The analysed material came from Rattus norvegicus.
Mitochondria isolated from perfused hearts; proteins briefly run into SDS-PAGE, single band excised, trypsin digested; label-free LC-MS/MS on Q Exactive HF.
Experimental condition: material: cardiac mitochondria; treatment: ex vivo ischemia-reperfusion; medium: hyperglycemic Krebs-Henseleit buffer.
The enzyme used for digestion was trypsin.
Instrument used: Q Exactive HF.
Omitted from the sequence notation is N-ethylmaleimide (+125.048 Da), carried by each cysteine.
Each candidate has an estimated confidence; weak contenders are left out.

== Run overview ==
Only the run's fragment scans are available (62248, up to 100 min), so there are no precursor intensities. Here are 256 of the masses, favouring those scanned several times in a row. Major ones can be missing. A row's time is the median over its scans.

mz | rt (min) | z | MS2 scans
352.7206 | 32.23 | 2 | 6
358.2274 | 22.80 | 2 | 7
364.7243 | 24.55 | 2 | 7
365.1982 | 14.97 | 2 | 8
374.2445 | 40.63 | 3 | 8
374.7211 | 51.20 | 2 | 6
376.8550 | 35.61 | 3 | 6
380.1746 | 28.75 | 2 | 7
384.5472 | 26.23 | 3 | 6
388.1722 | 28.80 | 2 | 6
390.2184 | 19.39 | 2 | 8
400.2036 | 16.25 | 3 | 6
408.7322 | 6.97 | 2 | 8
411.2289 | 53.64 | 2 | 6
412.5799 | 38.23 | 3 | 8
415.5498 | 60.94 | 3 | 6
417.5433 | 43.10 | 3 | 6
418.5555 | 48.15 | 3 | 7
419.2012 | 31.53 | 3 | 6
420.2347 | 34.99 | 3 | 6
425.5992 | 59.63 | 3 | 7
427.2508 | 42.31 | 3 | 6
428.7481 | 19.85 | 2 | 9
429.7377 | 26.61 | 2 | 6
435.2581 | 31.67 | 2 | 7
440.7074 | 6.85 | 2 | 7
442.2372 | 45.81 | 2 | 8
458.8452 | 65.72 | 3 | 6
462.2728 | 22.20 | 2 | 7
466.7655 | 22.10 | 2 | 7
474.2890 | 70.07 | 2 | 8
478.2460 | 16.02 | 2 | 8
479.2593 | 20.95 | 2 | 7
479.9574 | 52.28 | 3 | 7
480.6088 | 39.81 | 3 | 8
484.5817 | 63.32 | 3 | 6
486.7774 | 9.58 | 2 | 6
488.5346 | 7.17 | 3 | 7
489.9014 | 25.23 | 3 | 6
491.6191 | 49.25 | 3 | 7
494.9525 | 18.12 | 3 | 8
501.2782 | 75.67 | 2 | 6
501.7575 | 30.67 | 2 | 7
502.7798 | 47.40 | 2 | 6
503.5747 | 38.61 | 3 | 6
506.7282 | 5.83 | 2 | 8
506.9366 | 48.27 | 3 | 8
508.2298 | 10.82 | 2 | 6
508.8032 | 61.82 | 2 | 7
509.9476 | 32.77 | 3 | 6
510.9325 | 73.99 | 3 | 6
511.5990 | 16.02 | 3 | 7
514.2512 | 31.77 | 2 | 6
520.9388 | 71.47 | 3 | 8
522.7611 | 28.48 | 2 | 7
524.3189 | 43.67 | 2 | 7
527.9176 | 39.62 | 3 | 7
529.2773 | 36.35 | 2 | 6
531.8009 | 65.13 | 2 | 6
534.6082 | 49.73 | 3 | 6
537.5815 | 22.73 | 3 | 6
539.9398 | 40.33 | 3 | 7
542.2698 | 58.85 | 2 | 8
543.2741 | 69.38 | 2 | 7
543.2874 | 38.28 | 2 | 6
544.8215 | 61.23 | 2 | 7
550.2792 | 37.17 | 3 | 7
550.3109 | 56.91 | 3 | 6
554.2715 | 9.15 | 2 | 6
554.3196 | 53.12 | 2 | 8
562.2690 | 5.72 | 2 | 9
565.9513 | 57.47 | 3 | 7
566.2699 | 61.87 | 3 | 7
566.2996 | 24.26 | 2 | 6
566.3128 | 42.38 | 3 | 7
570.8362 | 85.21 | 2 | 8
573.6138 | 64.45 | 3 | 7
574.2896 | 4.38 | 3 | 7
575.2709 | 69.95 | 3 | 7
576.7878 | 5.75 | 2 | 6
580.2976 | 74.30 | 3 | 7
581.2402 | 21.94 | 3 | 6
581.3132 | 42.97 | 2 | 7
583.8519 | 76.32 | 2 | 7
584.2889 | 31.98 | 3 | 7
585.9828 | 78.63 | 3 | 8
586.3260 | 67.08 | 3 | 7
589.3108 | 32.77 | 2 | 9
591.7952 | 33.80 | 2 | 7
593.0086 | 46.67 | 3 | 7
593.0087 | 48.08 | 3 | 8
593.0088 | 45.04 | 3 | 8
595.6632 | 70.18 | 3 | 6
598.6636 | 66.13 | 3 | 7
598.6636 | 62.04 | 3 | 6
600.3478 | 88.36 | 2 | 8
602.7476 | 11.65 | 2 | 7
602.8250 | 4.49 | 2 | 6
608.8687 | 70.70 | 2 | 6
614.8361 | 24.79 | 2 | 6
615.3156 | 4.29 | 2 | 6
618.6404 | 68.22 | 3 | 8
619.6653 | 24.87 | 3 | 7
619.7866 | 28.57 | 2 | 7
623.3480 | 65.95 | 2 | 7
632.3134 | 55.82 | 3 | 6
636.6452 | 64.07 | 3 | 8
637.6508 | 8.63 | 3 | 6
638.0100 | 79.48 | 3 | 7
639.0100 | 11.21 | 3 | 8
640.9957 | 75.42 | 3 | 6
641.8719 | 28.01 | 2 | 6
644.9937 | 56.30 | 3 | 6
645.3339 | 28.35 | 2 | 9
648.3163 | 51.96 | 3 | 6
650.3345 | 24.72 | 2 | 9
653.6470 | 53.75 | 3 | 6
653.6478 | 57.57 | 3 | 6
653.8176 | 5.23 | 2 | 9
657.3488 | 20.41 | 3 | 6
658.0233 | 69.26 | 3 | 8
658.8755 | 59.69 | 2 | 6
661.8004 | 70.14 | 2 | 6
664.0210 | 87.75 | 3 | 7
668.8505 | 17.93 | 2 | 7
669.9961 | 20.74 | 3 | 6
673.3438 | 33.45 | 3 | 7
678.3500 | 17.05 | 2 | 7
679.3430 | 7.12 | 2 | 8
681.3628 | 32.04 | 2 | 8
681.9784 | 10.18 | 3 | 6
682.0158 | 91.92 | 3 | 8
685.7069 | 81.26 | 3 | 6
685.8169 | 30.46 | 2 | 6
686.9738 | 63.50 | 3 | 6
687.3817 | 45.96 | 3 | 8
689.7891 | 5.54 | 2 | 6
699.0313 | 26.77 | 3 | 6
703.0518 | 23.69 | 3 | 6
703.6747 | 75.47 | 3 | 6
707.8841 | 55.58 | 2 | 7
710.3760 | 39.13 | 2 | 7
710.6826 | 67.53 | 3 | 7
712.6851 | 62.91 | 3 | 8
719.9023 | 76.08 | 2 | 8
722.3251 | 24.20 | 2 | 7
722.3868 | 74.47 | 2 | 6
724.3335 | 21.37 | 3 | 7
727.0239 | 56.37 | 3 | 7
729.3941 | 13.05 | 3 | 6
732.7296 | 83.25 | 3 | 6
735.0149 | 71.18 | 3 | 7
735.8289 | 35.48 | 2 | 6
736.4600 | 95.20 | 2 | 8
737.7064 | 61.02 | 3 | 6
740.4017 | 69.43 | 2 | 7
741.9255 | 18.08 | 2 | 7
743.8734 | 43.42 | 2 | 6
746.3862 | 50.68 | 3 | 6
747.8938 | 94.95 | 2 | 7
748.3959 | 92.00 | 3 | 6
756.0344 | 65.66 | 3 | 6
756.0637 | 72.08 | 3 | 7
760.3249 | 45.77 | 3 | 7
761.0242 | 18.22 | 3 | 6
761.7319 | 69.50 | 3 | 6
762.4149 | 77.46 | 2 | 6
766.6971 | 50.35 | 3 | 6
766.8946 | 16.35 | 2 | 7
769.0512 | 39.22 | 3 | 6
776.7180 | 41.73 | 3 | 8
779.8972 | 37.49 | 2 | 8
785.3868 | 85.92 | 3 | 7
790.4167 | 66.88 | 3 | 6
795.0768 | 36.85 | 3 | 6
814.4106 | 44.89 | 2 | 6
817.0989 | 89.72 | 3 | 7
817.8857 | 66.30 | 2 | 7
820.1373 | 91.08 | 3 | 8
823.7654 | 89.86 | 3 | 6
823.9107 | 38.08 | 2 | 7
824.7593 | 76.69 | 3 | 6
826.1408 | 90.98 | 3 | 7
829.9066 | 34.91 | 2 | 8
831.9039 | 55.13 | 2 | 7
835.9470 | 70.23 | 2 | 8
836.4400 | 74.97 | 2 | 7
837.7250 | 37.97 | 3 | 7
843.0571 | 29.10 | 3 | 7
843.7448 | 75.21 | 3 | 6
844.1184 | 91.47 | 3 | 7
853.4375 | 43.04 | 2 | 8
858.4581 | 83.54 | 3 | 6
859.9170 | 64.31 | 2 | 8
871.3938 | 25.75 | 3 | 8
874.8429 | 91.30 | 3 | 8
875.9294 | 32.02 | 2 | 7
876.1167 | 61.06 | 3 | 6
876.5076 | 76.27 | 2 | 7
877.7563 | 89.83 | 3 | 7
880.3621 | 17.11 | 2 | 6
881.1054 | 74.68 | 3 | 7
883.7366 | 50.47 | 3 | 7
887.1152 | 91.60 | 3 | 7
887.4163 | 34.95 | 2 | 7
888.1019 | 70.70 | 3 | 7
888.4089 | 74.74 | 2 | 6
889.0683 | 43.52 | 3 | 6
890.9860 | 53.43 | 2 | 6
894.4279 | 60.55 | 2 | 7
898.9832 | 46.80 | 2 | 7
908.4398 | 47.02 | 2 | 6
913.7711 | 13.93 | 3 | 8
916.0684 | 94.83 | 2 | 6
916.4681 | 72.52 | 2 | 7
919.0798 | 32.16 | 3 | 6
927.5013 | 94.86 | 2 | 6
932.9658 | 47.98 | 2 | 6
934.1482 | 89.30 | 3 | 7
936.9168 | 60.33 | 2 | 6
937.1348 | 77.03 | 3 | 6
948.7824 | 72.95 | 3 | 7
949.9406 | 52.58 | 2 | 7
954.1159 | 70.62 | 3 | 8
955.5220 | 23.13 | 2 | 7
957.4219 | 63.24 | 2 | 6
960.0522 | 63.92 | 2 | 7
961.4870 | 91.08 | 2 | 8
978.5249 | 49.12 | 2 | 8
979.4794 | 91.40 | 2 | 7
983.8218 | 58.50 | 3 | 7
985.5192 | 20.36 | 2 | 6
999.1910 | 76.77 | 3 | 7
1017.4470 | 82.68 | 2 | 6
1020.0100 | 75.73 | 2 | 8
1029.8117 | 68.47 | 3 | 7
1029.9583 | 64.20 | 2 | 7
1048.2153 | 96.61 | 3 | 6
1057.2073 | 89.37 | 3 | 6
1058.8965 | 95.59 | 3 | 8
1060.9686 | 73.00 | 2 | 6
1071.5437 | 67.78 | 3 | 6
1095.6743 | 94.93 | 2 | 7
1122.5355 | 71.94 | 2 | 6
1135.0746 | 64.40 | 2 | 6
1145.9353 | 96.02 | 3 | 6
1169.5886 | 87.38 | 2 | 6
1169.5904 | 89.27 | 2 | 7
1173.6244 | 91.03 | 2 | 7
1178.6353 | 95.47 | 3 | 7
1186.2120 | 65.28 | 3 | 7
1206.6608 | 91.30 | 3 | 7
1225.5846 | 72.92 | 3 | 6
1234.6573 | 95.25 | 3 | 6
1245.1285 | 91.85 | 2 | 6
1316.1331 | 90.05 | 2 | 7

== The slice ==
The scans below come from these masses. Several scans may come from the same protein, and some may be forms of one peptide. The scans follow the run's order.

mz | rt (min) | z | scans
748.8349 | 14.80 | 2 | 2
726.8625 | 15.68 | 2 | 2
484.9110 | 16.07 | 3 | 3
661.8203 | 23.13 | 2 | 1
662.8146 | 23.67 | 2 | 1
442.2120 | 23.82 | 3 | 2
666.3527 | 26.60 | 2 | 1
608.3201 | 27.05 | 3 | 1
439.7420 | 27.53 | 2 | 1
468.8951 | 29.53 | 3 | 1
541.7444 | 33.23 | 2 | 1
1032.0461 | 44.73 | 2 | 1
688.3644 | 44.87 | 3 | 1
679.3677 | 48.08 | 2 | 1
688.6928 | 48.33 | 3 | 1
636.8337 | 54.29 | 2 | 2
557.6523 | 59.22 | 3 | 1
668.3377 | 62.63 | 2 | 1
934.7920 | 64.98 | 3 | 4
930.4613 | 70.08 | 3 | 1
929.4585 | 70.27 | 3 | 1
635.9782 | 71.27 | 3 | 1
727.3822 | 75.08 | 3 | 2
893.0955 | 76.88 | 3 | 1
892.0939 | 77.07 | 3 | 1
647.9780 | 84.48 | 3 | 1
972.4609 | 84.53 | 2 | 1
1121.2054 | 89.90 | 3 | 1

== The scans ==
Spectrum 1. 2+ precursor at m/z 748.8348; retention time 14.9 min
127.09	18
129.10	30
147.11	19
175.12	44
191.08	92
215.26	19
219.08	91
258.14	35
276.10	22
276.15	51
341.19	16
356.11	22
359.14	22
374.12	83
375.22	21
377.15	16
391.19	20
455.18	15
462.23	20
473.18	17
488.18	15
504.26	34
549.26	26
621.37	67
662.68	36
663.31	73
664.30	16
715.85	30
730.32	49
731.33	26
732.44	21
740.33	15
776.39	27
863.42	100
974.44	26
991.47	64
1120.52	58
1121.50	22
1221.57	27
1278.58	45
Sequence: M(+15.99)AGTEQSLNSASER
Estimated confidence: confident
Source protein: Laminin subunit beta-2 (Lamb2, P15800)
Peak assignments: 175.12 [y1]; 391.19 [y3]; 462.23 [y4]; 549.26 [y5]; 663.31 [y6]; 776.39 [y7]; 863.42 [y8]; 991.47 [y9]; 1120.52 [y10]; 1221.57 [y11]; 1278.58 [y12]; 219.08 [b2]; 276.10 [b3]; 377.15 [b4]; 974.44 [y9-NH3]; 359.14 [b4-H2O]; 488.18 [b5-H2O]; 191.08 [a2]; 740.33 [p-NH3 2+]

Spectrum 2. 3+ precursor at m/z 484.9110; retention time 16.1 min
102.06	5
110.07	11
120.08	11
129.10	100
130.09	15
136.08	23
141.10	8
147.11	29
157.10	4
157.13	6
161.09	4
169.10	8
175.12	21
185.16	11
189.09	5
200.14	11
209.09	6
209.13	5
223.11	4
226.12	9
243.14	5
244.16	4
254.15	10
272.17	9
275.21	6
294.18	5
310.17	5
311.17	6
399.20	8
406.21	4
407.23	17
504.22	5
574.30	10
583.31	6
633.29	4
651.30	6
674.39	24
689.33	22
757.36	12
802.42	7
Sequence: NKYSGTLDCAKK
Estimated confidence: confident
Source protein: Mitochondrial carnitine/acylcarnitine carrier protein (Slc25a20, P97521)
Peak assignments: 147.11 [y1]; 275.21 [y2]; 574.30 [y4]; 689.33 [y5]; 802.42 [y6]; 243.14 [b2]; 406.21 [b3]; 651.30 [b6]; 129.10 [y1-H2O]; 130.09 [y1-NH3]; 226.12 [b2-NH3]; 633.29 [b6-H2O]; 136.08 [immonium Y]

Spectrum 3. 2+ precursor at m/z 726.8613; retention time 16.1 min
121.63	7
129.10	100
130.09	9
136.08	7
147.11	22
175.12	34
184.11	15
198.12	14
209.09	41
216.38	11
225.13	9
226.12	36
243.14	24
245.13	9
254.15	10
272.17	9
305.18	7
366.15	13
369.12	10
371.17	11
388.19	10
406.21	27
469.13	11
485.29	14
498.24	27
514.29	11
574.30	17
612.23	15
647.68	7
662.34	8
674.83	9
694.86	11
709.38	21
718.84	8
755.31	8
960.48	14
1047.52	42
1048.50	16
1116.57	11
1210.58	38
Same neutral mass as scan 2, at another charge and at about the same time. Recurring here: that scan's b2, b3, y1 and y4.
Sequence: NKYSGTLDCAKK
Estimated confidence: probable
Source protein: Mitochondrial carnitine/acylcarnitine carrier protein (Slc25a20, P97521)
Peak assignments: 147.11 [y1]; 574.30 [y4]; 960.48 [y8]; 1047.52 [y9]; 1210.58 [y10]; 243.14 [b2]; 406.21 [b3]; 129.10 [y1-H2O]; 130.09 [y1-NH3]; 225.13 [b2-H2O]; 226.12 [b2-NH3]; 388.19 [b3-H2O]; 136.08 [immonium Y]

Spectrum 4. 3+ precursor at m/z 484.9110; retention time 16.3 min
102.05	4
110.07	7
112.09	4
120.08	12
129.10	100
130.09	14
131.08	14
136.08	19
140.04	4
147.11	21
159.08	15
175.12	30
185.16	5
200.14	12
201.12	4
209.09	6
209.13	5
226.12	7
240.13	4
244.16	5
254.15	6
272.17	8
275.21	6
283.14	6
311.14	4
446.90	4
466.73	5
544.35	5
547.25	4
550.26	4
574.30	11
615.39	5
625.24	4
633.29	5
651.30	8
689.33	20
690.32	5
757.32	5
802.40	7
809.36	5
The same precursor as scan 2 and at about the same time. Shared peaks include that scan's b6, y1, y2, y4, y5 and y6.
Sequence: NKYSGTLDCAKK
Estimated confidence: confident
Source protein: Mitochondrial carnitine/acylcarnitine carrier protein (Slc25a20, P97521)
Peak assignments: 147.11 [y1]; 275.21 [y2]; 574.30 [y4]; 689.33 [y5]; 802.40 [y6]; 550.26 [b5]; 651.30 [b6]; 129.10 [y1-H2O]; 130.09 [y1-NH3]; 226.12 [b2-NH3]; 633.29 [b6-H2O]; 136.08 [immonium Y]

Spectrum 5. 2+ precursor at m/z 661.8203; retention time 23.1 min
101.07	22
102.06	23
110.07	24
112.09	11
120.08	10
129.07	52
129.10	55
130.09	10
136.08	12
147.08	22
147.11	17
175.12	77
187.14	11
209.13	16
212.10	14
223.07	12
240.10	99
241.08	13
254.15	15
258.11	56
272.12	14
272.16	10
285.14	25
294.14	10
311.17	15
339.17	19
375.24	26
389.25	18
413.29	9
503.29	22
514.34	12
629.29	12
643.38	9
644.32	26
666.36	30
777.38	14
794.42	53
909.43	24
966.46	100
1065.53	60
Sequence: EQVGDQYQTVR
Estimated confidence: confident
Source protein: Laminin subunit beta-2 (Lamb2, P15800)
Peak assignments: 175.12 [y1]; 375.24 [y3]; 503.29 [y4]; 666.36 [y5]; 794.42 [y6]; 909.43 [y7]; 966.46 [y8]; 1065.53 [y9]; 258.11 [b2]; 777.38 [y6-NH3]; 240.10 [b2-H2O]; 241.08 [b2-NH3]; 339.17 [b3-H2O]; 102.06 [a1]; 272.12 [int(VGD)]; 101.07 [immonium Q]; 112.09 [immonium R-NH3]; 136.08 [immonium Y]

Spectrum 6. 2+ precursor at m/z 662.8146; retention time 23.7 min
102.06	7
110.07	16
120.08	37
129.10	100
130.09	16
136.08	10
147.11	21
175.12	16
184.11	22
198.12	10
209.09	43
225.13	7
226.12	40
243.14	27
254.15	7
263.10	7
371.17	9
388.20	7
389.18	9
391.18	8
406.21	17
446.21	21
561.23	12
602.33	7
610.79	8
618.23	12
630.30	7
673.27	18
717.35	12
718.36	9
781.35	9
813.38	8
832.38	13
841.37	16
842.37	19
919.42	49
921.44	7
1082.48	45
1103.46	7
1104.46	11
Compared with scan 3, this peptide measures about 128.09 Da lighter. Recurring here: that scan's b2, b3 and y1. Moved by the same mass: scan 3's y4 to 446.21 (y3 here), y8 to 832.38 (y7 here), y9 to 919.42 (y8 here), y10 to 1082.48 (y9 here).
Sequence: NKYSGTLDCAK
Estimated confidence: confident
Source protein: Mitochondrial carnitine/acylcarnitine carrier protein (Slc25a20, P97521)
Peak assignments: 147.11 [y1]; 446.21 [y3]; 561.23 [y4]; 832.38 [y7]; 919.42 [y8]; 1082.48 [y9]; 243.14 [b2]; 406.21 [b3]; 129.10 [y1-H2O]; 130.09 [y1-NH3]; 225.13 [b2-H2O]; 226.12 [b2-NH3]; 388.20 [b3-H2O]; 389.18 [b3-NH3]; 136.08 [immonium Y]
Probably mixed in: EREEEPAFDVDSEM(+15.99)RK, 3+, precursor 661.63. Ions: 673.27 [b5]; 781.35 [y6]; 841.37 [b7]; 1103.46 [b9]

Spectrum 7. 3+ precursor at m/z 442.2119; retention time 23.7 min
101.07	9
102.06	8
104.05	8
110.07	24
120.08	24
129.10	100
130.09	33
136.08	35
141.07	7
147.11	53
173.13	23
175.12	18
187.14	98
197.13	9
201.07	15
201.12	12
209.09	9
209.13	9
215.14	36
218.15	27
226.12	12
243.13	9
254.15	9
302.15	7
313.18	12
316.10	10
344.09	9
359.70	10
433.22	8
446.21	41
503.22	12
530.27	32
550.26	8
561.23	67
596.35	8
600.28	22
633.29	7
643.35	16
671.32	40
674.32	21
The same neutral mass as scan 6, at another charge and at about the same time. Recurring here: scan 6's y1, y3 and y4.
Sequence: NKYSGTLDCAK
Estimated confidence: confident
Source protein: Mitochondrial carnitine/acylcarnitine carrier protein (Slc25a20, P97521)
Peak assignments: 147.11 [y1]; 218.15 [y2]; 446.21 [y3]; 561.23 [y4]; 674.32 [y5]; 550.26 [b5]; 129.10 [y1-H2O]; 130.09 [y1-NH3]; 201.12 [y2-NH3]; 226.12 [b2-NH3]; 633.29 [b6-H2O]; 136.08 [immonium Y]

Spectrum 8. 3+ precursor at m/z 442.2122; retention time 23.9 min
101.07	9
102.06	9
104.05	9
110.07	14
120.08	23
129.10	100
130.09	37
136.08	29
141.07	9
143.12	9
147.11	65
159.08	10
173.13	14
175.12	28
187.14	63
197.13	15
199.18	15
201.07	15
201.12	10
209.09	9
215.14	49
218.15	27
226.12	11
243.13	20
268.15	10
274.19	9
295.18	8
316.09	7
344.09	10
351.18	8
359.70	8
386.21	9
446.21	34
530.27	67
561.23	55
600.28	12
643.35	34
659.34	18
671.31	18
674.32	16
Same neutral mass as scan 6, at another charge and at about the same time. The peaks in common include that scan's y1, y3 and y4.
Sequence: NKYSGTLDCAK
Estimated confidence: confident
Source protein: Mitochondrial carnitine/acylcarnitine carrier protein (Slc25a20, P97521)
Peak assignments: 147.11 [y1]; 218.15 [y2]; 446.21 [y3]; 561.23 [y4]; 674.32 [y5]; 129.10 [y1-H2O]; 130.09 [y1-NH3]; 201.12 [y2-NH3]; 226.12 [b2-NH3]; 136.08 [immonium Y]

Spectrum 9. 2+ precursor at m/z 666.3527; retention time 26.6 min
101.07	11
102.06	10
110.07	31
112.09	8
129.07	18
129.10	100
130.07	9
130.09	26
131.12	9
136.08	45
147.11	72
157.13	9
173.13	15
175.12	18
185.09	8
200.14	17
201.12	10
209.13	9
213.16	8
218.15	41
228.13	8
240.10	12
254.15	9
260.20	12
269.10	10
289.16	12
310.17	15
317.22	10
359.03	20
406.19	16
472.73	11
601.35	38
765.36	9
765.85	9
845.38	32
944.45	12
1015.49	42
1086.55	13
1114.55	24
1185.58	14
Sequence: LAREEMDVAVAK
Estimated confidence: probable
Source protein: Bifunctional coenzyme A synthase (Coasy, Q5XIA5)
Peak assignments: 147.11 [y1]; 218.15 [y2]; 317.22 [y3]; 845.38 [b7]; 944.45 [b8]; 472.73 [b8 2+]; 1015.49 [b9]; 1114.55 [b10]; 1185.58 [b11]; 129.10 [y1-H2O]; 130.09 [y1-NH3]; 200.14 [y2-H2O]; 201.12 [y2-NH3]; 157.13 [a2]; 102.06 [immonium E]; 112.09 [immonium R-NH3]

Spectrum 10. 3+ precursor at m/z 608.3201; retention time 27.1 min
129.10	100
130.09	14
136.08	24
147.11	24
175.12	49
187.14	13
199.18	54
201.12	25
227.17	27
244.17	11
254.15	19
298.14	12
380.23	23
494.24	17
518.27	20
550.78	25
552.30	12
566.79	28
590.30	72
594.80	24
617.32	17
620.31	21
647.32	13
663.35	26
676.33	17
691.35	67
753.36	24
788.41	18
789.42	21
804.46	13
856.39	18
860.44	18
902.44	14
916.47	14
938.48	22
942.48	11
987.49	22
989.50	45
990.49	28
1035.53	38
Sequence: SRFQTAPPGKYPNGFR
Estimated confidence: probable
Source protein: Mitochondrial carnitine/acylcarnitine carrier protein (Slc25a20, P97521)
Peak assignments: 175.12 [y1]; 590.30 [y5]; 753.36 [y6]; 938.48 [y8]; 1035.53 [y9]; 518.27 [y9 2+]; 566.79 [y10 2+]; 620.31 [b5]; 691.35 [b6]; 788.41 [b7]; 942.48 [b9]; 617.32 [b11 2+]; 663.35 [a6]; 380.23 [int(PPGK)]; 136.08 [immonium Y]

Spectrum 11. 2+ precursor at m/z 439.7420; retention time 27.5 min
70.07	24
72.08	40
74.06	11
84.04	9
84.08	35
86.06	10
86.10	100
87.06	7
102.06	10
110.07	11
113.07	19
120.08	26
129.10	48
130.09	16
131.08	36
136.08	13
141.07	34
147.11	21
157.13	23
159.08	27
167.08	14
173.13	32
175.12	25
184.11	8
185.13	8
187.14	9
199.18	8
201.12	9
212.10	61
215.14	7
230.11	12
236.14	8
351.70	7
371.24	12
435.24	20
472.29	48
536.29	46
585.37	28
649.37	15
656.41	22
Sequence: GTALTLM(+15.99)R
Estimated confidence: confident
Source protein: Mitochondrial carnitine/acylcarnitine carrier protein (Slc25a20, P97521)
Peak assignments: 175.12 [y1]; 435.24 [y3]; 536.29 [y4]; 649.37 [y5]; 159.08 [b2]; 230.11 [b3]; 371.24 [y3-CH4SO]; 472.29 [y4-CH4SO]; 585.37 [y5-CH4SO]; 656.41 [y6-CH4SO]; 351.70 [y6-H2O 2+]; 141.07 [b2-H2O]; 212.10 [b3-H2O]; 131.08 [a2]; 157.13 [int(AL-CO)]; 185.13 [int(AL)]; 187.14 [int(LT-CO)]; 215.14 [int(LT)]; 74.06 [immonium T]; 86.10 [immonium L/I]

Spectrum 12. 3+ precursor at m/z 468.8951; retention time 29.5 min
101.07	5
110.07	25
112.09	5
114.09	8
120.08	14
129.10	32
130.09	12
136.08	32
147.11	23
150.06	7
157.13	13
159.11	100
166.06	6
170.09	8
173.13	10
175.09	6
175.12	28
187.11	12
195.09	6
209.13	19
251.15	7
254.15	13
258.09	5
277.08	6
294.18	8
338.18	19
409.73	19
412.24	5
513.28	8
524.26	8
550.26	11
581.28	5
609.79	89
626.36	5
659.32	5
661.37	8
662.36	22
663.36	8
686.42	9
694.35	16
Sequence: SVGCDRPINYR
Estimated confidence: confident
Source protein: 15-oxoprostaglandin 13-reductase (Ptgr3, D4A264)
Peak assignments: 175.12 [y1]; 338.18 [y2]; 662.36 [y5]; 409.73 [y6 2+]; 581.28 [y8 2+]; 609.79 [y9 2+]; 659.32 [y10 2+]; 187.11 [b2]; 159.11 [a2]; 112.09 [immonium R-NH3]; 136.08 [immonium Y]

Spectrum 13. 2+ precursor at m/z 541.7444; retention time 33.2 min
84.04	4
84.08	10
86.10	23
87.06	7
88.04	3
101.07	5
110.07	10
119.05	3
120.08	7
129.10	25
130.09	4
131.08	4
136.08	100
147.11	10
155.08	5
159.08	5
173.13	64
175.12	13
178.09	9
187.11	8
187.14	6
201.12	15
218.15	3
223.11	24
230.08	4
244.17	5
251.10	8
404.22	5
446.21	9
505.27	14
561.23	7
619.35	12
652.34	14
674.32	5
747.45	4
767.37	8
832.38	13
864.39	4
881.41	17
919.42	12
Relative to scan 7, the neutral mass is about 242.14 Da lighter. Recurring here: that scan's y1, y2, y3, y4 and y5.
Sequence: YSGTLDCAK
Estimated confidence: confident
Source protein: Mitochondrial carnitine/acylcarnitine carrier protein (Slc25a20, P97521)
Peak assignments: 147.11 [y1]; 218.15 [y2]; 446.21 [y3]; 561.23 [y4]; 674.32 [y5]; 832.38 [y7]; 919.42 [y8]; 251.10 [b2]; 129.10 [y1-H2O]; 130.09 [y1-NH3]; 201.12 [y2-NH3]; 223.11 [a2]; 131.08 [int(GT-CO)]; 159.08 [int(GT)]; 84.08 [immonium K-NH3]; 86.10 [immonium L/I]; 88.04 [immonium D]; 136.08 [immonium Y]
Probably mixed in: SLNDFTTQR, 2+, precursor 541.27. Ions: 175.12 [y1]; 404.22 [y3]; 505.27 [y4]; 652.34 [y5]; 767.37 [y6]; 881.41 [y7]

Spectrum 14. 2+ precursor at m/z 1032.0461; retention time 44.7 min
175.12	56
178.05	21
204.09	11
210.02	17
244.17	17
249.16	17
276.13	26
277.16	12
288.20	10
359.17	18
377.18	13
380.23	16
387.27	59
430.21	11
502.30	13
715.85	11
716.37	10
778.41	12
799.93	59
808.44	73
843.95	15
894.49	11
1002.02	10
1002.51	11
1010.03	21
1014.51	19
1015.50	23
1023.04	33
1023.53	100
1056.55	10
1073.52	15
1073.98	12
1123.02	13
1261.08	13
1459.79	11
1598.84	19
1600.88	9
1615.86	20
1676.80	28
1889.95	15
Sequence: FQTAPPGKYPNGFRDVLR
Estimated confidence: probable
Source protein: Mitochondrial carnitine/acylcarnitine carrier protein (Slc25a20, P97521)
Peak assignments: 175.12 [y1]; 288.20 [y2]; 387.27 [y3]; 502.30 [y4]; 1615.86 [y14]; 808.44 [y14 2+]; 843.95 [y15 2+]; 276.13 [b2]; 377.18 [b3]; 1676.80 [b15]; 1056.55 [y9-NH3]; 1598.84 [y14-NH3]; 799.93 [y14-NH3 2+]; 359.17 [b3-H2O]; 430.21 [b4-H2O]; 1023.04 [p-H2O 2+]; 1023.53 [p-NH3 2+]

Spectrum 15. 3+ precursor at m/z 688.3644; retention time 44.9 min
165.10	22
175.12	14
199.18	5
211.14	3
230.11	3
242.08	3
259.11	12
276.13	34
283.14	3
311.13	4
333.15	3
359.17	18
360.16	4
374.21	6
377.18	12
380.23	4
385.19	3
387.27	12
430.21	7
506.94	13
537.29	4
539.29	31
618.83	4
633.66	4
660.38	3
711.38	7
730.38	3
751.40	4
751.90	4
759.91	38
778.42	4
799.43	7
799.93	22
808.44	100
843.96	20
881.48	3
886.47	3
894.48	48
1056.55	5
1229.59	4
The same neutral mass as scan 14, at another charge and at about the same time. Recurring here: that scan's b2, b3, y1, y3, y14 2+ and y15 2+.
Sequence: FQTAPPGKYPNGFRDVLR
Estimated confidence: confident
Source protein: Mitochondrial carnitine/acylcarnitine carrier protein (Slc25a20, P97521)
Peak assignments: 175.12 [y1]; 387.27 [y3]; 537.29 [y9 2+]; 618.83 [y10 2+]; 711.38 [y12 2+]; 759.91 [y13 2+]; 808.44 [y14 2+]; 843.96 [y15 2+]; 894.48 [y16 2+]; 276.13 [b2]; 377.18 [b3]; 1056.55 [y9-NH3]; 751.40 [y13-NH3 2+]; 799.43 [y14-H2O 2+]; 799.93 [y14-NH3 2+]; 259.11 [b2-NH3]; 359.17 [b3-H2O]; 430.21 [b4-H2O]; 230.11 [int(QT)]; 380.23 [int(PPGK)]; 751.90 [y13-NH3 2+ 13C]

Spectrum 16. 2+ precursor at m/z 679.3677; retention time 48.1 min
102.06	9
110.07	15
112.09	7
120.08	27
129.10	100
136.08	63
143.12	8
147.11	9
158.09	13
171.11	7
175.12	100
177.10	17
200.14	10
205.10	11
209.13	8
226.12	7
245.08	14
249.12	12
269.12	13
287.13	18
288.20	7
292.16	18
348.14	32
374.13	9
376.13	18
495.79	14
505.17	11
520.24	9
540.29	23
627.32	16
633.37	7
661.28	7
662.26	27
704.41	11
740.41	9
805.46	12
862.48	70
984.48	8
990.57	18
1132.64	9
Sequence: GFYKGTALTLMR
Estimated confidence: confident
Source protein: Mitochondrial carnitine/acylcarnitine carrier protein (Slc25a20, P97521)
Peak assignments: 175.12 [y1]; 633.37 [y5]; 704.41 [y6]; 805.46 [y7]; 862.48 [y8]; 990.57 [y9]; 495.79 [y9 2+]; 205.10 [b2]; 158.09 [y1-NH3]; 177.10 [a2]; 292.16 [int(YK)]; 112.09 [immonium R-NH3]; 120.08 [immonium F]; 136.08 [immonium Y]

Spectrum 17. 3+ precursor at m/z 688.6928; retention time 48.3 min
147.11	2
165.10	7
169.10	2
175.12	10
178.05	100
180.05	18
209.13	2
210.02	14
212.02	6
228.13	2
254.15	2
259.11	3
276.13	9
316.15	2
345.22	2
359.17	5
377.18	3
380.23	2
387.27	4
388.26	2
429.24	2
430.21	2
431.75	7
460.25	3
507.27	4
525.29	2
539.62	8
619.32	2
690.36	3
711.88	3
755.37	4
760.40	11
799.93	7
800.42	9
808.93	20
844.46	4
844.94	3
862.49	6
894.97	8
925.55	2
Relative to scan 14, this peptide measures about 0.98 Da heavier. Recurring here: that scan's b2, b3, y1 and y3. Moved by the same mass, divided by the ion's charge: scan 14's y14 2+ to 808.93.
Sequence: FQTAPPGKYPN(+0.98)GFRDVLR
Estimated confidence: confident
Source protein: Mitochondrial carnitine/acylcarnitine carrier protein (Slc25a20, P97521)
Peak assignments: 175.12 [y1]; 387.27 [y3]; 862.49 [y7]; 431.75 [y7 2+]; 619.32 [y10 2+]; 711.88 [y12 2+]; 760.40 [y13 2+]; 808.93 [y14 2+]; 894.97 [y16 2+]; 276.13 [b2]; 377.18 [b3]; 799.93 [y14-H2O 2+]; 800.42 [y14-NH3 2+]; 259.11 [b2-NH3]; 359.17 [b3-H2O]; 430.21 [b4-H2O]; 380.23 [int(PPGK)]

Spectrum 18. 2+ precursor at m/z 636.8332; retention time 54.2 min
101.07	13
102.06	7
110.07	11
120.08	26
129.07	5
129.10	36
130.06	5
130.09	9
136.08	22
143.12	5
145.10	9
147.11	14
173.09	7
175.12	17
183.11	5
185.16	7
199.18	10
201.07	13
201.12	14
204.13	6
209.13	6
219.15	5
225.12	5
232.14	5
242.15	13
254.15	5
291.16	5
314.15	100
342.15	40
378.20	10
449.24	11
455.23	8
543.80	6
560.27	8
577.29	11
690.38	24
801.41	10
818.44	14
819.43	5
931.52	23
Sequence: CLLQIQASSGK
Estimated confidence: confident
Source protein: Mitochondrial carnitine/acylcarnitine carrier protein (Slc25a20, P97521)
Peak assignments: 147.11 [y1]; 204.13 [y2]; 291.16 [y3]; 378.20 [y4]; 449.24 [y5]; 225.12 [y5 2+]; 577.29 [y6]; 690.38 [y7]; 818.44 [y8]; 931.52 [y9]; 342.15 [b2]; 455.23 [b3]; 129.10 [y1-H2O]; 130.09 [y1-NH3]; 560.27 [y6-NH3]; 801.41 [y8-NH3]; 201.07 [a1]; 314.15 [a2]; 242.15 [int(LQ)]; 101.07 [immonium Q]

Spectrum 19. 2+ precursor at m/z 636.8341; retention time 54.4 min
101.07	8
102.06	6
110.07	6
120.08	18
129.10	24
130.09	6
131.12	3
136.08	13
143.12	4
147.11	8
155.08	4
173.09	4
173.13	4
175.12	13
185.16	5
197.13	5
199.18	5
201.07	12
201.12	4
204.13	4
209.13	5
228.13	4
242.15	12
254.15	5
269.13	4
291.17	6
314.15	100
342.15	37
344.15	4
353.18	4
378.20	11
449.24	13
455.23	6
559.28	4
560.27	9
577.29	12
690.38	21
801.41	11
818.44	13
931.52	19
Same precursor as scan 18 and at about the same time. The peaks in common include that scan's y2, y3, y4, y5, y6, y7, y8 and y9.
Sequence: CLLQIQASSGK
Estimated confidence: confident
Source protein: Mitochondrial carnitine/acylcarnitine carrier protein (Slc25a20, P97521)
Peak assignments: 147.11 [y1]; 204.13 [y2]; 291.17 [y3]; 378.20 [y4]; 449.24 [y5]; 577.29 [y6]; 690.38 [y7]; 818.44 [y8]; 931.52 [y9]; 342.15 [b2]; 455.23 [b3]; 129.10 [y1-H2O]; 130.09 [y1-NH3]; 559.28 [y6-H2O]; 560.27 [y6-NH3]; 801.41 [y8-NH3]; 201.07 [a1]; 314.15 [a2]; 242.15 [int(LQ)]; 101.07 [immonium Q]

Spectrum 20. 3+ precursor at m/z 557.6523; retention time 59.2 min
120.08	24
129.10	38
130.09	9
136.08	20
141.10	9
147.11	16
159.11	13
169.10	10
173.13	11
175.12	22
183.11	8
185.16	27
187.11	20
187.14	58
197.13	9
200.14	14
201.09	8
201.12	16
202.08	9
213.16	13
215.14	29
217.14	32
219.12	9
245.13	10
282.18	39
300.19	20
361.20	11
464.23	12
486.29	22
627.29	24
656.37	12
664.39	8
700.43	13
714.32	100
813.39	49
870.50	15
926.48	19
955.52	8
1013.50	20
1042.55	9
Sequence: TLEAEADKIGLQLAAK
Estimated confidence: likely
Source protein: Metalloendopeptidase OMA1, mitochondrial (Oma1, D3ZS74), if the peptide is right
Peak assignments: 147.11 [y1]; 700.43 [y7]; 664.39 [y13 2+]; 215.14 [b2]; 129.10 [y1-H2O]; 130.09 [y1-NH3]; 200.14 [y2-H2O]; 201.12 [y2-NH3]; 197.13 [b2-H2O]; 187.14 [a2]

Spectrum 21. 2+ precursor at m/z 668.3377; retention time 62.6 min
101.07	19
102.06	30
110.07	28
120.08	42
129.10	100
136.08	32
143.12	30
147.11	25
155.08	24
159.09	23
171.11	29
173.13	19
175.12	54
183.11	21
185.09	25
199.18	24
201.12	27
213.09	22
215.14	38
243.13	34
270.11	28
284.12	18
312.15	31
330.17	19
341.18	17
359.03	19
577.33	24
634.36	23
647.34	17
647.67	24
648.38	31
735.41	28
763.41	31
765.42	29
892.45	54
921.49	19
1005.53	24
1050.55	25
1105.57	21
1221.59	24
Sequence: ETPSWTGVGFVR
Estimated confidence: probable
Source protein: Laminin subunit beta-2 (Lamb2, P15800)
Peak assignments: 175.12 [y1]; 634.36 [y6]; 735.41 [y7]; 921.49 [y8]; 1105.57 [y10]; 213.09 [b2-H2O]; 102.06 [a1]; 120.08 [immonium F]; 159.09 [immonium W]

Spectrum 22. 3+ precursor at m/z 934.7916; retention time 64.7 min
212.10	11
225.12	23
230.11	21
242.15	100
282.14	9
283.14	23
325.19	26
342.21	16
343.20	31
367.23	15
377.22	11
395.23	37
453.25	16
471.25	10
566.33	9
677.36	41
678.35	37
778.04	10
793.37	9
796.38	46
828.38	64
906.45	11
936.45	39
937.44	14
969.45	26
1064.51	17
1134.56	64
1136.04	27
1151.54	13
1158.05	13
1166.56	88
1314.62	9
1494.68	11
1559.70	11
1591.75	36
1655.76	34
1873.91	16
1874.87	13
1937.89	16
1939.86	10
Sequence: LQTQPPSLPGQPPM(+15.99)YSGTIDCFRK
Estimated confidence: probable
Source protein: Mitochondrial carnitine/acylcarnitine carrier protein (Slc25a20, P97521)
Peak assignments: 678.35 [y4]; 793.37 [y5]; 906.45 [y6]; 1064.51 [y8]; 1151.54 [y9]; 1314.62 [y10]; 1655.76 [y13]; 828.38 [y13 2+]; 1937.89 [y16]; 969.45 [y16 2+]; 1166.56 [y20 2+]; 242.15 [b2]; 343.20 [b3]; 471.25 [b4]; 1591.75 [y13-CH4SO]; 796.38 [y13-CH4SO 2+]; 937.44 [y16-CH4SO 2+]; 1134.56 [y20-CH4SO 2+]; 1158.05 [y20-NH3 2+]; 225.12 [b2-NH3]; 325.19 [b3-H2O]; 453.25 [b4-H2O]; 212.10 [int(QT-H2O)]; 230.11 [int(QT)]; 282.14 [int(PPS)]; 283.14 [int(PGQ)]; 395.23 [int(PPSL)]

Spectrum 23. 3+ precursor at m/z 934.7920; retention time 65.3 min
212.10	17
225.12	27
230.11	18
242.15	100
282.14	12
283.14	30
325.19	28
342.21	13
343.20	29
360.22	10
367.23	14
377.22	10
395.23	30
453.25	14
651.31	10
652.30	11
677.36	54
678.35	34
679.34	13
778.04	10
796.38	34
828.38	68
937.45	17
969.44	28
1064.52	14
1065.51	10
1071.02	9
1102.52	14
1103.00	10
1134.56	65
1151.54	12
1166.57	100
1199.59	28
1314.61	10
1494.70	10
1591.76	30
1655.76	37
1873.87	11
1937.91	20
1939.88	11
Same precursor as scan 22. The peaks in common include that scan's y8, y9, y10, y13, y13 2+, y16, y16 2+ and y20 2+.
Sequence: LQTQPPSLPGQPPM(+15.99)YSGTIDCFRK
Estimated confidence: probable
Source protein: Mitochondrial carnitine/acylcarnitine carrier protein (Slc25a20, P97521)
Peak assignments: 678.35 [y4]; 1064.52 [y8]; 1151.54 [y9]; 1314.61 [y10]; 1655.76 [y13]; 828.38 [y13 2+]; 1937.91 [y16]; 969.44 [y16 2+]; 1166.57 [y20 2+]; 242.15 [b2]; 343.20 [b3]; 1494.70 [y12-CH4SO]; 1591.76 [y13-CH4SO]; 796.38 [y13-CH4SO 2+]; 937.45 [y16-CH4SO 2+]; 1134.56 [y20-CH4SO 2+]; 225.12 [b2-NH3]; 325.19 [b3-H2O]; 453.25 [b4-H2O]; 212.10 [int(QT-H2O)]; 230.11 [int(QT)]; 282.14 [int(PPS)]; 283.14 [int(PGQ)]; 395.23 [int(PPSL)]

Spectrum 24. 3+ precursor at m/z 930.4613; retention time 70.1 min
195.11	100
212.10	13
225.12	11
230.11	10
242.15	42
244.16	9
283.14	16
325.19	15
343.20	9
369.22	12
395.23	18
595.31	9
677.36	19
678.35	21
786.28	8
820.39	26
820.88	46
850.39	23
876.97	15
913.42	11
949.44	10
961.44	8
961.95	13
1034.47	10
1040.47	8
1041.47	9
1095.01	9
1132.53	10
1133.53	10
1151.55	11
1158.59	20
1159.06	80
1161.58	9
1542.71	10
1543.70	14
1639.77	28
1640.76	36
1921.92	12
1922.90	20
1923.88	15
Sequence: LQTQPPSLPGQ(+0.98)PPMYSGTIDCFRK picked at isotope +2
Estimated confidence: probable
Source protein: Mitochondrial carnitine/acylcarnitine carrier protein (Slc25a20, P97521)
Peak assignments: 678.35 [y4]; 1151.55 [y9]; 1542.71 [y12]; 1639.77 [y13]; 820.39 [y13 2+]; 913.42 [y15 2+]; 1922.90 [y16]; 961.95 [y16 2+]; 1159.06 [y20 2+]; 242.15 [b2]; 343.20 [b3]; 1133.53 [y9-H2O]; 225.12 [b2-NH3]; 325.19 [b3-H2O]; 395.23 [int(PPSL)]; 820.88 [y13 2+ 13C]; 1543.70 [y12 13C]; 1640.76 [y13 13C]

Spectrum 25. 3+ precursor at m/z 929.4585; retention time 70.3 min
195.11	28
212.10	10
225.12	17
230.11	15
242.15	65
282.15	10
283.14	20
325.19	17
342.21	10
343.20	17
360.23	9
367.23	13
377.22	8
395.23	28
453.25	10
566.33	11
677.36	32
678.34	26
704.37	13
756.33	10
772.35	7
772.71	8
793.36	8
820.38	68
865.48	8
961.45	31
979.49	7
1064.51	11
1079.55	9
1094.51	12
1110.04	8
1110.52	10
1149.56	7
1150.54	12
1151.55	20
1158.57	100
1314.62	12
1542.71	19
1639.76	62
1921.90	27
Relative to scan 22, this peptide measures about 16.00 Da lighter. Shared peaks include that scan's b2, b3, y4, y5, y8, y9 and y10. Shifted by that mass, divided by the ion's charge: that scan's y13 to 1639.76, y13 2+ to 820.38, y16 to 1921.90, y16 2+ to 961.45, y20 2+ to 1158.57.
Sequence: LQTQPPSLPGQPPMYSGTIDCFRK
Estimated confidence: confident
Source protein: Mitochondrial carnitine/acylcarnitine carrier protein (Slc25a20, P97521)
Peak assignments: 678.34 [y4]; 793.36 [y5]; 1064.51 [y8]; 1151.55 [y9]; 1314.62 [y10]; 1542.71 [y12]; 1639.76 [y13]; 820.38 [y13 2+]; 1921.90 [y16]; 961.45 [y16 2+]; 1110.04 [y19 2+]; 1158.57 [y20 2+]; 242.15 [b2]; 343.20 [b3]; 865.48 [b8]; 1149.56 [y20-H2O 2+]; 225.12 [b2-NH3]; 325.19 [b3-H2O]; 453.25 [b4-H2O]; 195.11 [int(PP)]; 212.10 [int(QT-H2O)]; 230.11 [int(QT)]; 282.15 [int(PPS)]; 283.14 [int(PGQ)]; 395.23 [int(PPSL)]

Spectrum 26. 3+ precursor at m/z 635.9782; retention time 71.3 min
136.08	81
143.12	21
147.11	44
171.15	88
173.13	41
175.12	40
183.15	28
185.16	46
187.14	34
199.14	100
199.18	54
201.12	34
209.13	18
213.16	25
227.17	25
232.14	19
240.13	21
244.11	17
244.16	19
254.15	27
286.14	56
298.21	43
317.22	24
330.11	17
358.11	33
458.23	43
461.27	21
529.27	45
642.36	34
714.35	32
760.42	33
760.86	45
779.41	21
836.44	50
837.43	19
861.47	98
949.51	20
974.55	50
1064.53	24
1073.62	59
Sequence: GDLVCEVDLGHLAPEGR picked at isotope +1
Estimated confidence: confident
Source protein: 15-oxoprostaglandin 13-reductase (Ptgr3, D4A264)
Peak assignments: 175.12 [y1]; 232.14 [y2]; 458.23 [y4]; 529.27 [y5]; 642.36 [y6]; 779.41 [y7]; 836.44 [y8]; 949.51 [y9]; 760.86 [y13 2+]; 286.14 [b3]

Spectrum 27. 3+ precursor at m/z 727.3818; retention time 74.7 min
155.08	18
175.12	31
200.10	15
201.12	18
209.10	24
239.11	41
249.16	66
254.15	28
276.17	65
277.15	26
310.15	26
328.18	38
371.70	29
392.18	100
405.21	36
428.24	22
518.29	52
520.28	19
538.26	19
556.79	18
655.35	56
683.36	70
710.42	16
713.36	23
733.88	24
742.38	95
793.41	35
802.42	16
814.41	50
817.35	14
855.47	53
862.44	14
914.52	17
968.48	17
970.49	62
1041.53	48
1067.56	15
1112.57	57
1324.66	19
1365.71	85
Sequence: not identified

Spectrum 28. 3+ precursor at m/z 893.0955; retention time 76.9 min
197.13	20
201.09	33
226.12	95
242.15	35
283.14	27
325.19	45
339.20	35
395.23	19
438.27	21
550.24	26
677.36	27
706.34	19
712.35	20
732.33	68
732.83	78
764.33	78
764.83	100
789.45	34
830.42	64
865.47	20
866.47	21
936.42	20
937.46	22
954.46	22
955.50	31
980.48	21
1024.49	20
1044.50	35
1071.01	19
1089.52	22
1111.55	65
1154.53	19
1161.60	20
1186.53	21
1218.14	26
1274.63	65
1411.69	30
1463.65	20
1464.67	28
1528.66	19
Sequence: LQTQPPSLPGQPPM(+15.99)YSGTIDCFR picked at isotope +3
Estimated confidence: probable
Source protein: Mitochondrial carnitine/acylcarnitine carrier protein (Slc25a20, P97521)
Peak assignments: 550.24 [y3]; 936.42 [y7]; 1186.53 [y9]; 764.33 [y12 2+]; 242.15 [b2]; 865.47 [b8]; 1463.65 [y12-CH4SO]; 732.33 [y12-CH4SO 2+]; 325.19 [b3-H2O]; 732.83 [y12-CH4SO 2+ 13C]; 764.83 [y12 2+ 13C]; 866.47 [b8 13C]; 1464.67 [y12-CH4SO 13C]

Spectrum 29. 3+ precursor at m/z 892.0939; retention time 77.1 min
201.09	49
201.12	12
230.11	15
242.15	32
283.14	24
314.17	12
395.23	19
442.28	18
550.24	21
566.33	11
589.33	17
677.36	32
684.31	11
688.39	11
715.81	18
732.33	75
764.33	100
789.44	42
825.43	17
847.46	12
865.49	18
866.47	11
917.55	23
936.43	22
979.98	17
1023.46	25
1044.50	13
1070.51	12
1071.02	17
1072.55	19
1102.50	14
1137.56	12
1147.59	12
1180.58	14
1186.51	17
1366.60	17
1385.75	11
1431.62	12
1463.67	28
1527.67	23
Compared with scan 22, the neutral mass is about 128.09 Da lighter. The peaks in common include that scan's b2. Moved by the same mass: scan 22's y4 to 550.24 (y3 here), y8 to 936.43 (y7 here), y9 to 1023.46 (y8 here), y10 to 1186.51 (y9 here), y13 to 1527.67 (y12 here).
Sequence: LQTQPPSLPGQPPM(+15.99)YSGTIDCFR
Estimated confidence: probable
Source protein: Mitochondrial carnitine/acylcarnitine carrier protein (Slc25a20, P97521)
Peak assignments: 550.24 [y3]; 936.43 [y7]; 1023.46 [y8]; 1186.51 [y9]; 715.81 [y11 2+]; 1527.67 [y12]; 764.33 [y12 2+]; 1102.50 [y19 2+]; 242.15 [b2]; 865.49 [b8]; 1463.67 [y12-CH4SO]; 732.33 [y12-CH4SO 2+]; 1070.51 [y19-CH4SO 2+]; 847.46 [b8-H2O]; 283.14 [int(PGQ)]; 395.23 [int(PPSL)]; 1071.02 [y19-CH4SO 2+ 13C]

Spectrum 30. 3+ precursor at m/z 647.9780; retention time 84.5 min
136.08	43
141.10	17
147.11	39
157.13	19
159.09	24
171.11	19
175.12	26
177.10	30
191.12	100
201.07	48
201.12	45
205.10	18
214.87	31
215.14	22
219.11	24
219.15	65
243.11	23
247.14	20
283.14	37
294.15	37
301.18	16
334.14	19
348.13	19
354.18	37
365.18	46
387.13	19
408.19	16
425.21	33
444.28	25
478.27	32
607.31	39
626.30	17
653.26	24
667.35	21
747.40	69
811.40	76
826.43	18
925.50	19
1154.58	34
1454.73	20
Sequence: AFPANAACFLGFEIAM(+15.99)K
Estimated confidence: probable
Source protein: a variant or close relative of Mitochondrial carnitine/acylcarnitine carrier protein (Slc25a20, P97521)
Peak assignments: 147.11 [y1]; 294.15 [y2]; 365.18 [y3]; 478.27 [y4]; 607.31 [y5]; 811.40 [y7]; 219.11 [b2]; 301.18 [y3-CH4SO]; 747.40 [y7-CH4SO]; 626.30 [b7-NH3]; 191.12 [a2]; 283.14 [int(PAN)]; 334.14 [int(GFE)]; 354.18 [int(PANA)]; 425.21 [int(PANAA)]; 653.26 [int(PANAAC)]

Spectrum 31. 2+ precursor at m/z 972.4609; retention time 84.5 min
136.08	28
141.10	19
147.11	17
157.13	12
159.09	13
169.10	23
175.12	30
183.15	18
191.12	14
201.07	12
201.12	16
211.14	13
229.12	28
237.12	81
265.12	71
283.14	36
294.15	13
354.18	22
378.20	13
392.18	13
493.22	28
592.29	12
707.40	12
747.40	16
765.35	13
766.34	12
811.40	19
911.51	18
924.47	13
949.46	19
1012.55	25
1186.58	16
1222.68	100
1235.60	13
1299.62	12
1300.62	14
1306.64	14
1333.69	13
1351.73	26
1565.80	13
Sequence: AFPAN(+0.98)AACFLGFEIAM(+15.99)K picked at isotope +1
Estimated confidence: likely
Source protein: a variant or close relative of Mitochondrial carnitine/acylcarnitine carrier protein (Slc25a20, P97521), if the peptide is right
Peak assignments: 147.11 [y1]; 294.15 [y2]; 811.40 [y7]; 924.47 [y8]; 1299.62 [y10]; 747.40 [y7-CH4SO]; 1235.60 [y10-CH4SO]; 1306.64 [y11-CH4SO]; 191.12 [a2]; 1300.62 [y10 13C]

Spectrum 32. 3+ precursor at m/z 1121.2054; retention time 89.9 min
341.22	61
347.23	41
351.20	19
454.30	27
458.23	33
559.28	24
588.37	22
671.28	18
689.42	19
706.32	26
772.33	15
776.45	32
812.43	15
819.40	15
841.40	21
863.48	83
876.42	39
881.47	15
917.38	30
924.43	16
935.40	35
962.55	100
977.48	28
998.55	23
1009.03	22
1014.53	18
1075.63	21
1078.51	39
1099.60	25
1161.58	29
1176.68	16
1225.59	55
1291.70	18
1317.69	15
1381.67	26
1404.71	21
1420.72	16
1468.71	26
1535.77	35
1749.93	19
Sequence: SPEDELTYPQLFTAGMLSGVFTTGIM(+15.99)TPGER
Estimated confidence: probable
Source protein: Mitochondrial carnitine/acylcarnitine carrier protein (Slc25a20, P97521)
Peak assignments: 458.23 [y4]; 559.28 [y5]; 706.32 [y6]; 819.40 [y7]; 876.42 [y8]; 977.48 [y9]; 1078.51 [y10]; 1225.59 [y11]; 1381.67 [y13]; 1468.71 [y14]; 671.28 [b6]; 772.33 [b7]; 935.40 [b8]; 812.43 [y8-CH4SO]; 1014.53 [y10-CH4SO]; 1404.71 [y14-CH4SO]; 917.38 [b8-H2O]
Probably mixed in: NILIATGSEVTPFPGITIDEDTIVSSTGALSLK, 3+, precursor 1120.60. Ions: 341.22 [b3]; 347.23 [y3]; 454.30 [b4]; 588.37 [y6]; 689.42 [y7]; 776.45 [y8]; 863.48 [y9]; 962.55 [y10]; 998.55 [b10]; 1075.63 [y11]; 1099.60 [b11]; 1176.68 [y12]; 1535.77 [y15]

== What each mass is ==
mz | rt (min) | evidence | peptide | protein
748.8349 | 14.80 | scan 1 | M(+15.99)AGTEQSLNSASER | Lamb2
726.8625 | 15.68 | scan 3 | NKYSGTLDCAKK | Slc25a20
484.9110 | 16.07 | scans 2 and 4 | NKYSGTLDCAKK | Slc25a20
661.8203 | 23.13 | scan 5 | EQVGDQYQTVR | Lamb2
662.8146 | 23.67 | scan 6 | NKYSGTLDCAK | Slc25a20
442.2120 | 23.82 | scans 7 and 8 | NKYSGTLDCAK | Slc25a20
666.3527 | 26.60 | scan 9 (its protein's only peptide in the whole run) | LAREEMDVAVAK | Coasy (rests on one peptide)
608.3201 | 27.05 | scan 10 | SRFQTAPPGKYPNGFR | Slc25a20
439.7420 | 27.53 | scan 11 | GTALTLM(+15.99)R | Slc25a20
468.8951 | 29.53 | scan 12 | SVGCDRPINYR | Ptgr3
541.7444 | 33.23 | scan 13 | YSGTLDCAK | Slc25a20
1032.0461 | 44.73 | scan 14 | FQTAPPGKYPNGFRDVLR | Slc25a20
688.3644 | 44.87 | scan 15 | FQTAPPGKYPNGFRDVLR | Slc25a20
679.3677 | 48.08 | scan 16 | GFYKGTALTLMR | Slc25a20
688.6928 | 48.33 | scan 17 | FQTAPPGKYPN(+0.98)GFRDVLR | Slc25a20
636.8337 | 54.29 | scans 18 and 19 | CLLQIQASSGK | Slc25a20
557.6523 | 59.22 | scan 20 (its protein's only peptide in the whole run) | TLEAEADKIGLQLAAK (uncertain) | Oma1, if the peptide is right (rests on one peptide)
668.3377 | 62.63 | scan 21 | ETPSWTGVGFVR | Lamb2
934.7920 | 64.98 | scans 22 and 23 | LQTQPPSLPGQPPM(+15.99)YSGTIDCFRK | Slc25a20
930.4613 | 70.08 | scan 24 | LQTQPPSLPGQ(+0.98)PPMYSGTIDCFRK picked at isotope +2 | Slc25a20
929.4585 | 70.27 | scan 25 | LQTQPPSLPGQPPMYSGTIDCFRK | Slc25a20
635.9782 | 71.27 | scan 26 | GDLVCEVDLGHLAPEGR picked at isotope +1 | Ptgr3
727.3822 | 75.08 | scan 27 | unlabelled | -
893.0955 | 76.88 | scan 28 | LQTQPPSLPGQPPM(+15.99)YSGTIDCFR picked at isotope +3 | Slc25a20
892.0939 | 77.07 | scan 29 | LQTQPPSLPGQPPM(+15.99)YSGTIDCFR | Slc25a20
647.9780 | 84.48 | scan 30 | AFPANAACFLGFEIAM(+15.99)K | a variant or close relative of Slc25a20
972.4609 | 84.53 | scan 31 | AFPAN(+0.98)AACFLGFEIAM(+15.99)K picked at isotope +1 (uncertain) | a variant or close relative of Slc25a20, if the peptide is right
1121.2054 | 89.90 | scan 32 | SPEDELTYPQLFTAGMLSGVFTTGIM(+15.99)TPGER | Slc25a20

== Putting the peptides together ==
- Scans 1, 5 and 21: 3 peptides of Laminin subunit beta-2 (Lamb2, P15800). These scans cover residues 593-604, 1649-1662 and 1707-1717 of its 1801 residues.
- Scans 2, 3, 4, 6, 7, 8, 10, 11, 13, 14, 15, 16, 17, 18, 19, 22, 23, 24, 25, 28, 29, 30 and 32: 12 peptides of Mitochondrial carnitine/acylcarnitine carrier protein (Slc25a20, P97521) or of its close relatives. Scan 31 may belong here too.
- Scans 12 and 26: 2 peptides of 15-oxoprostaglandin 13-reductase (Ptgr3, D4A264). These scans cover residues 215-225 and 326-342 of its 377 residues.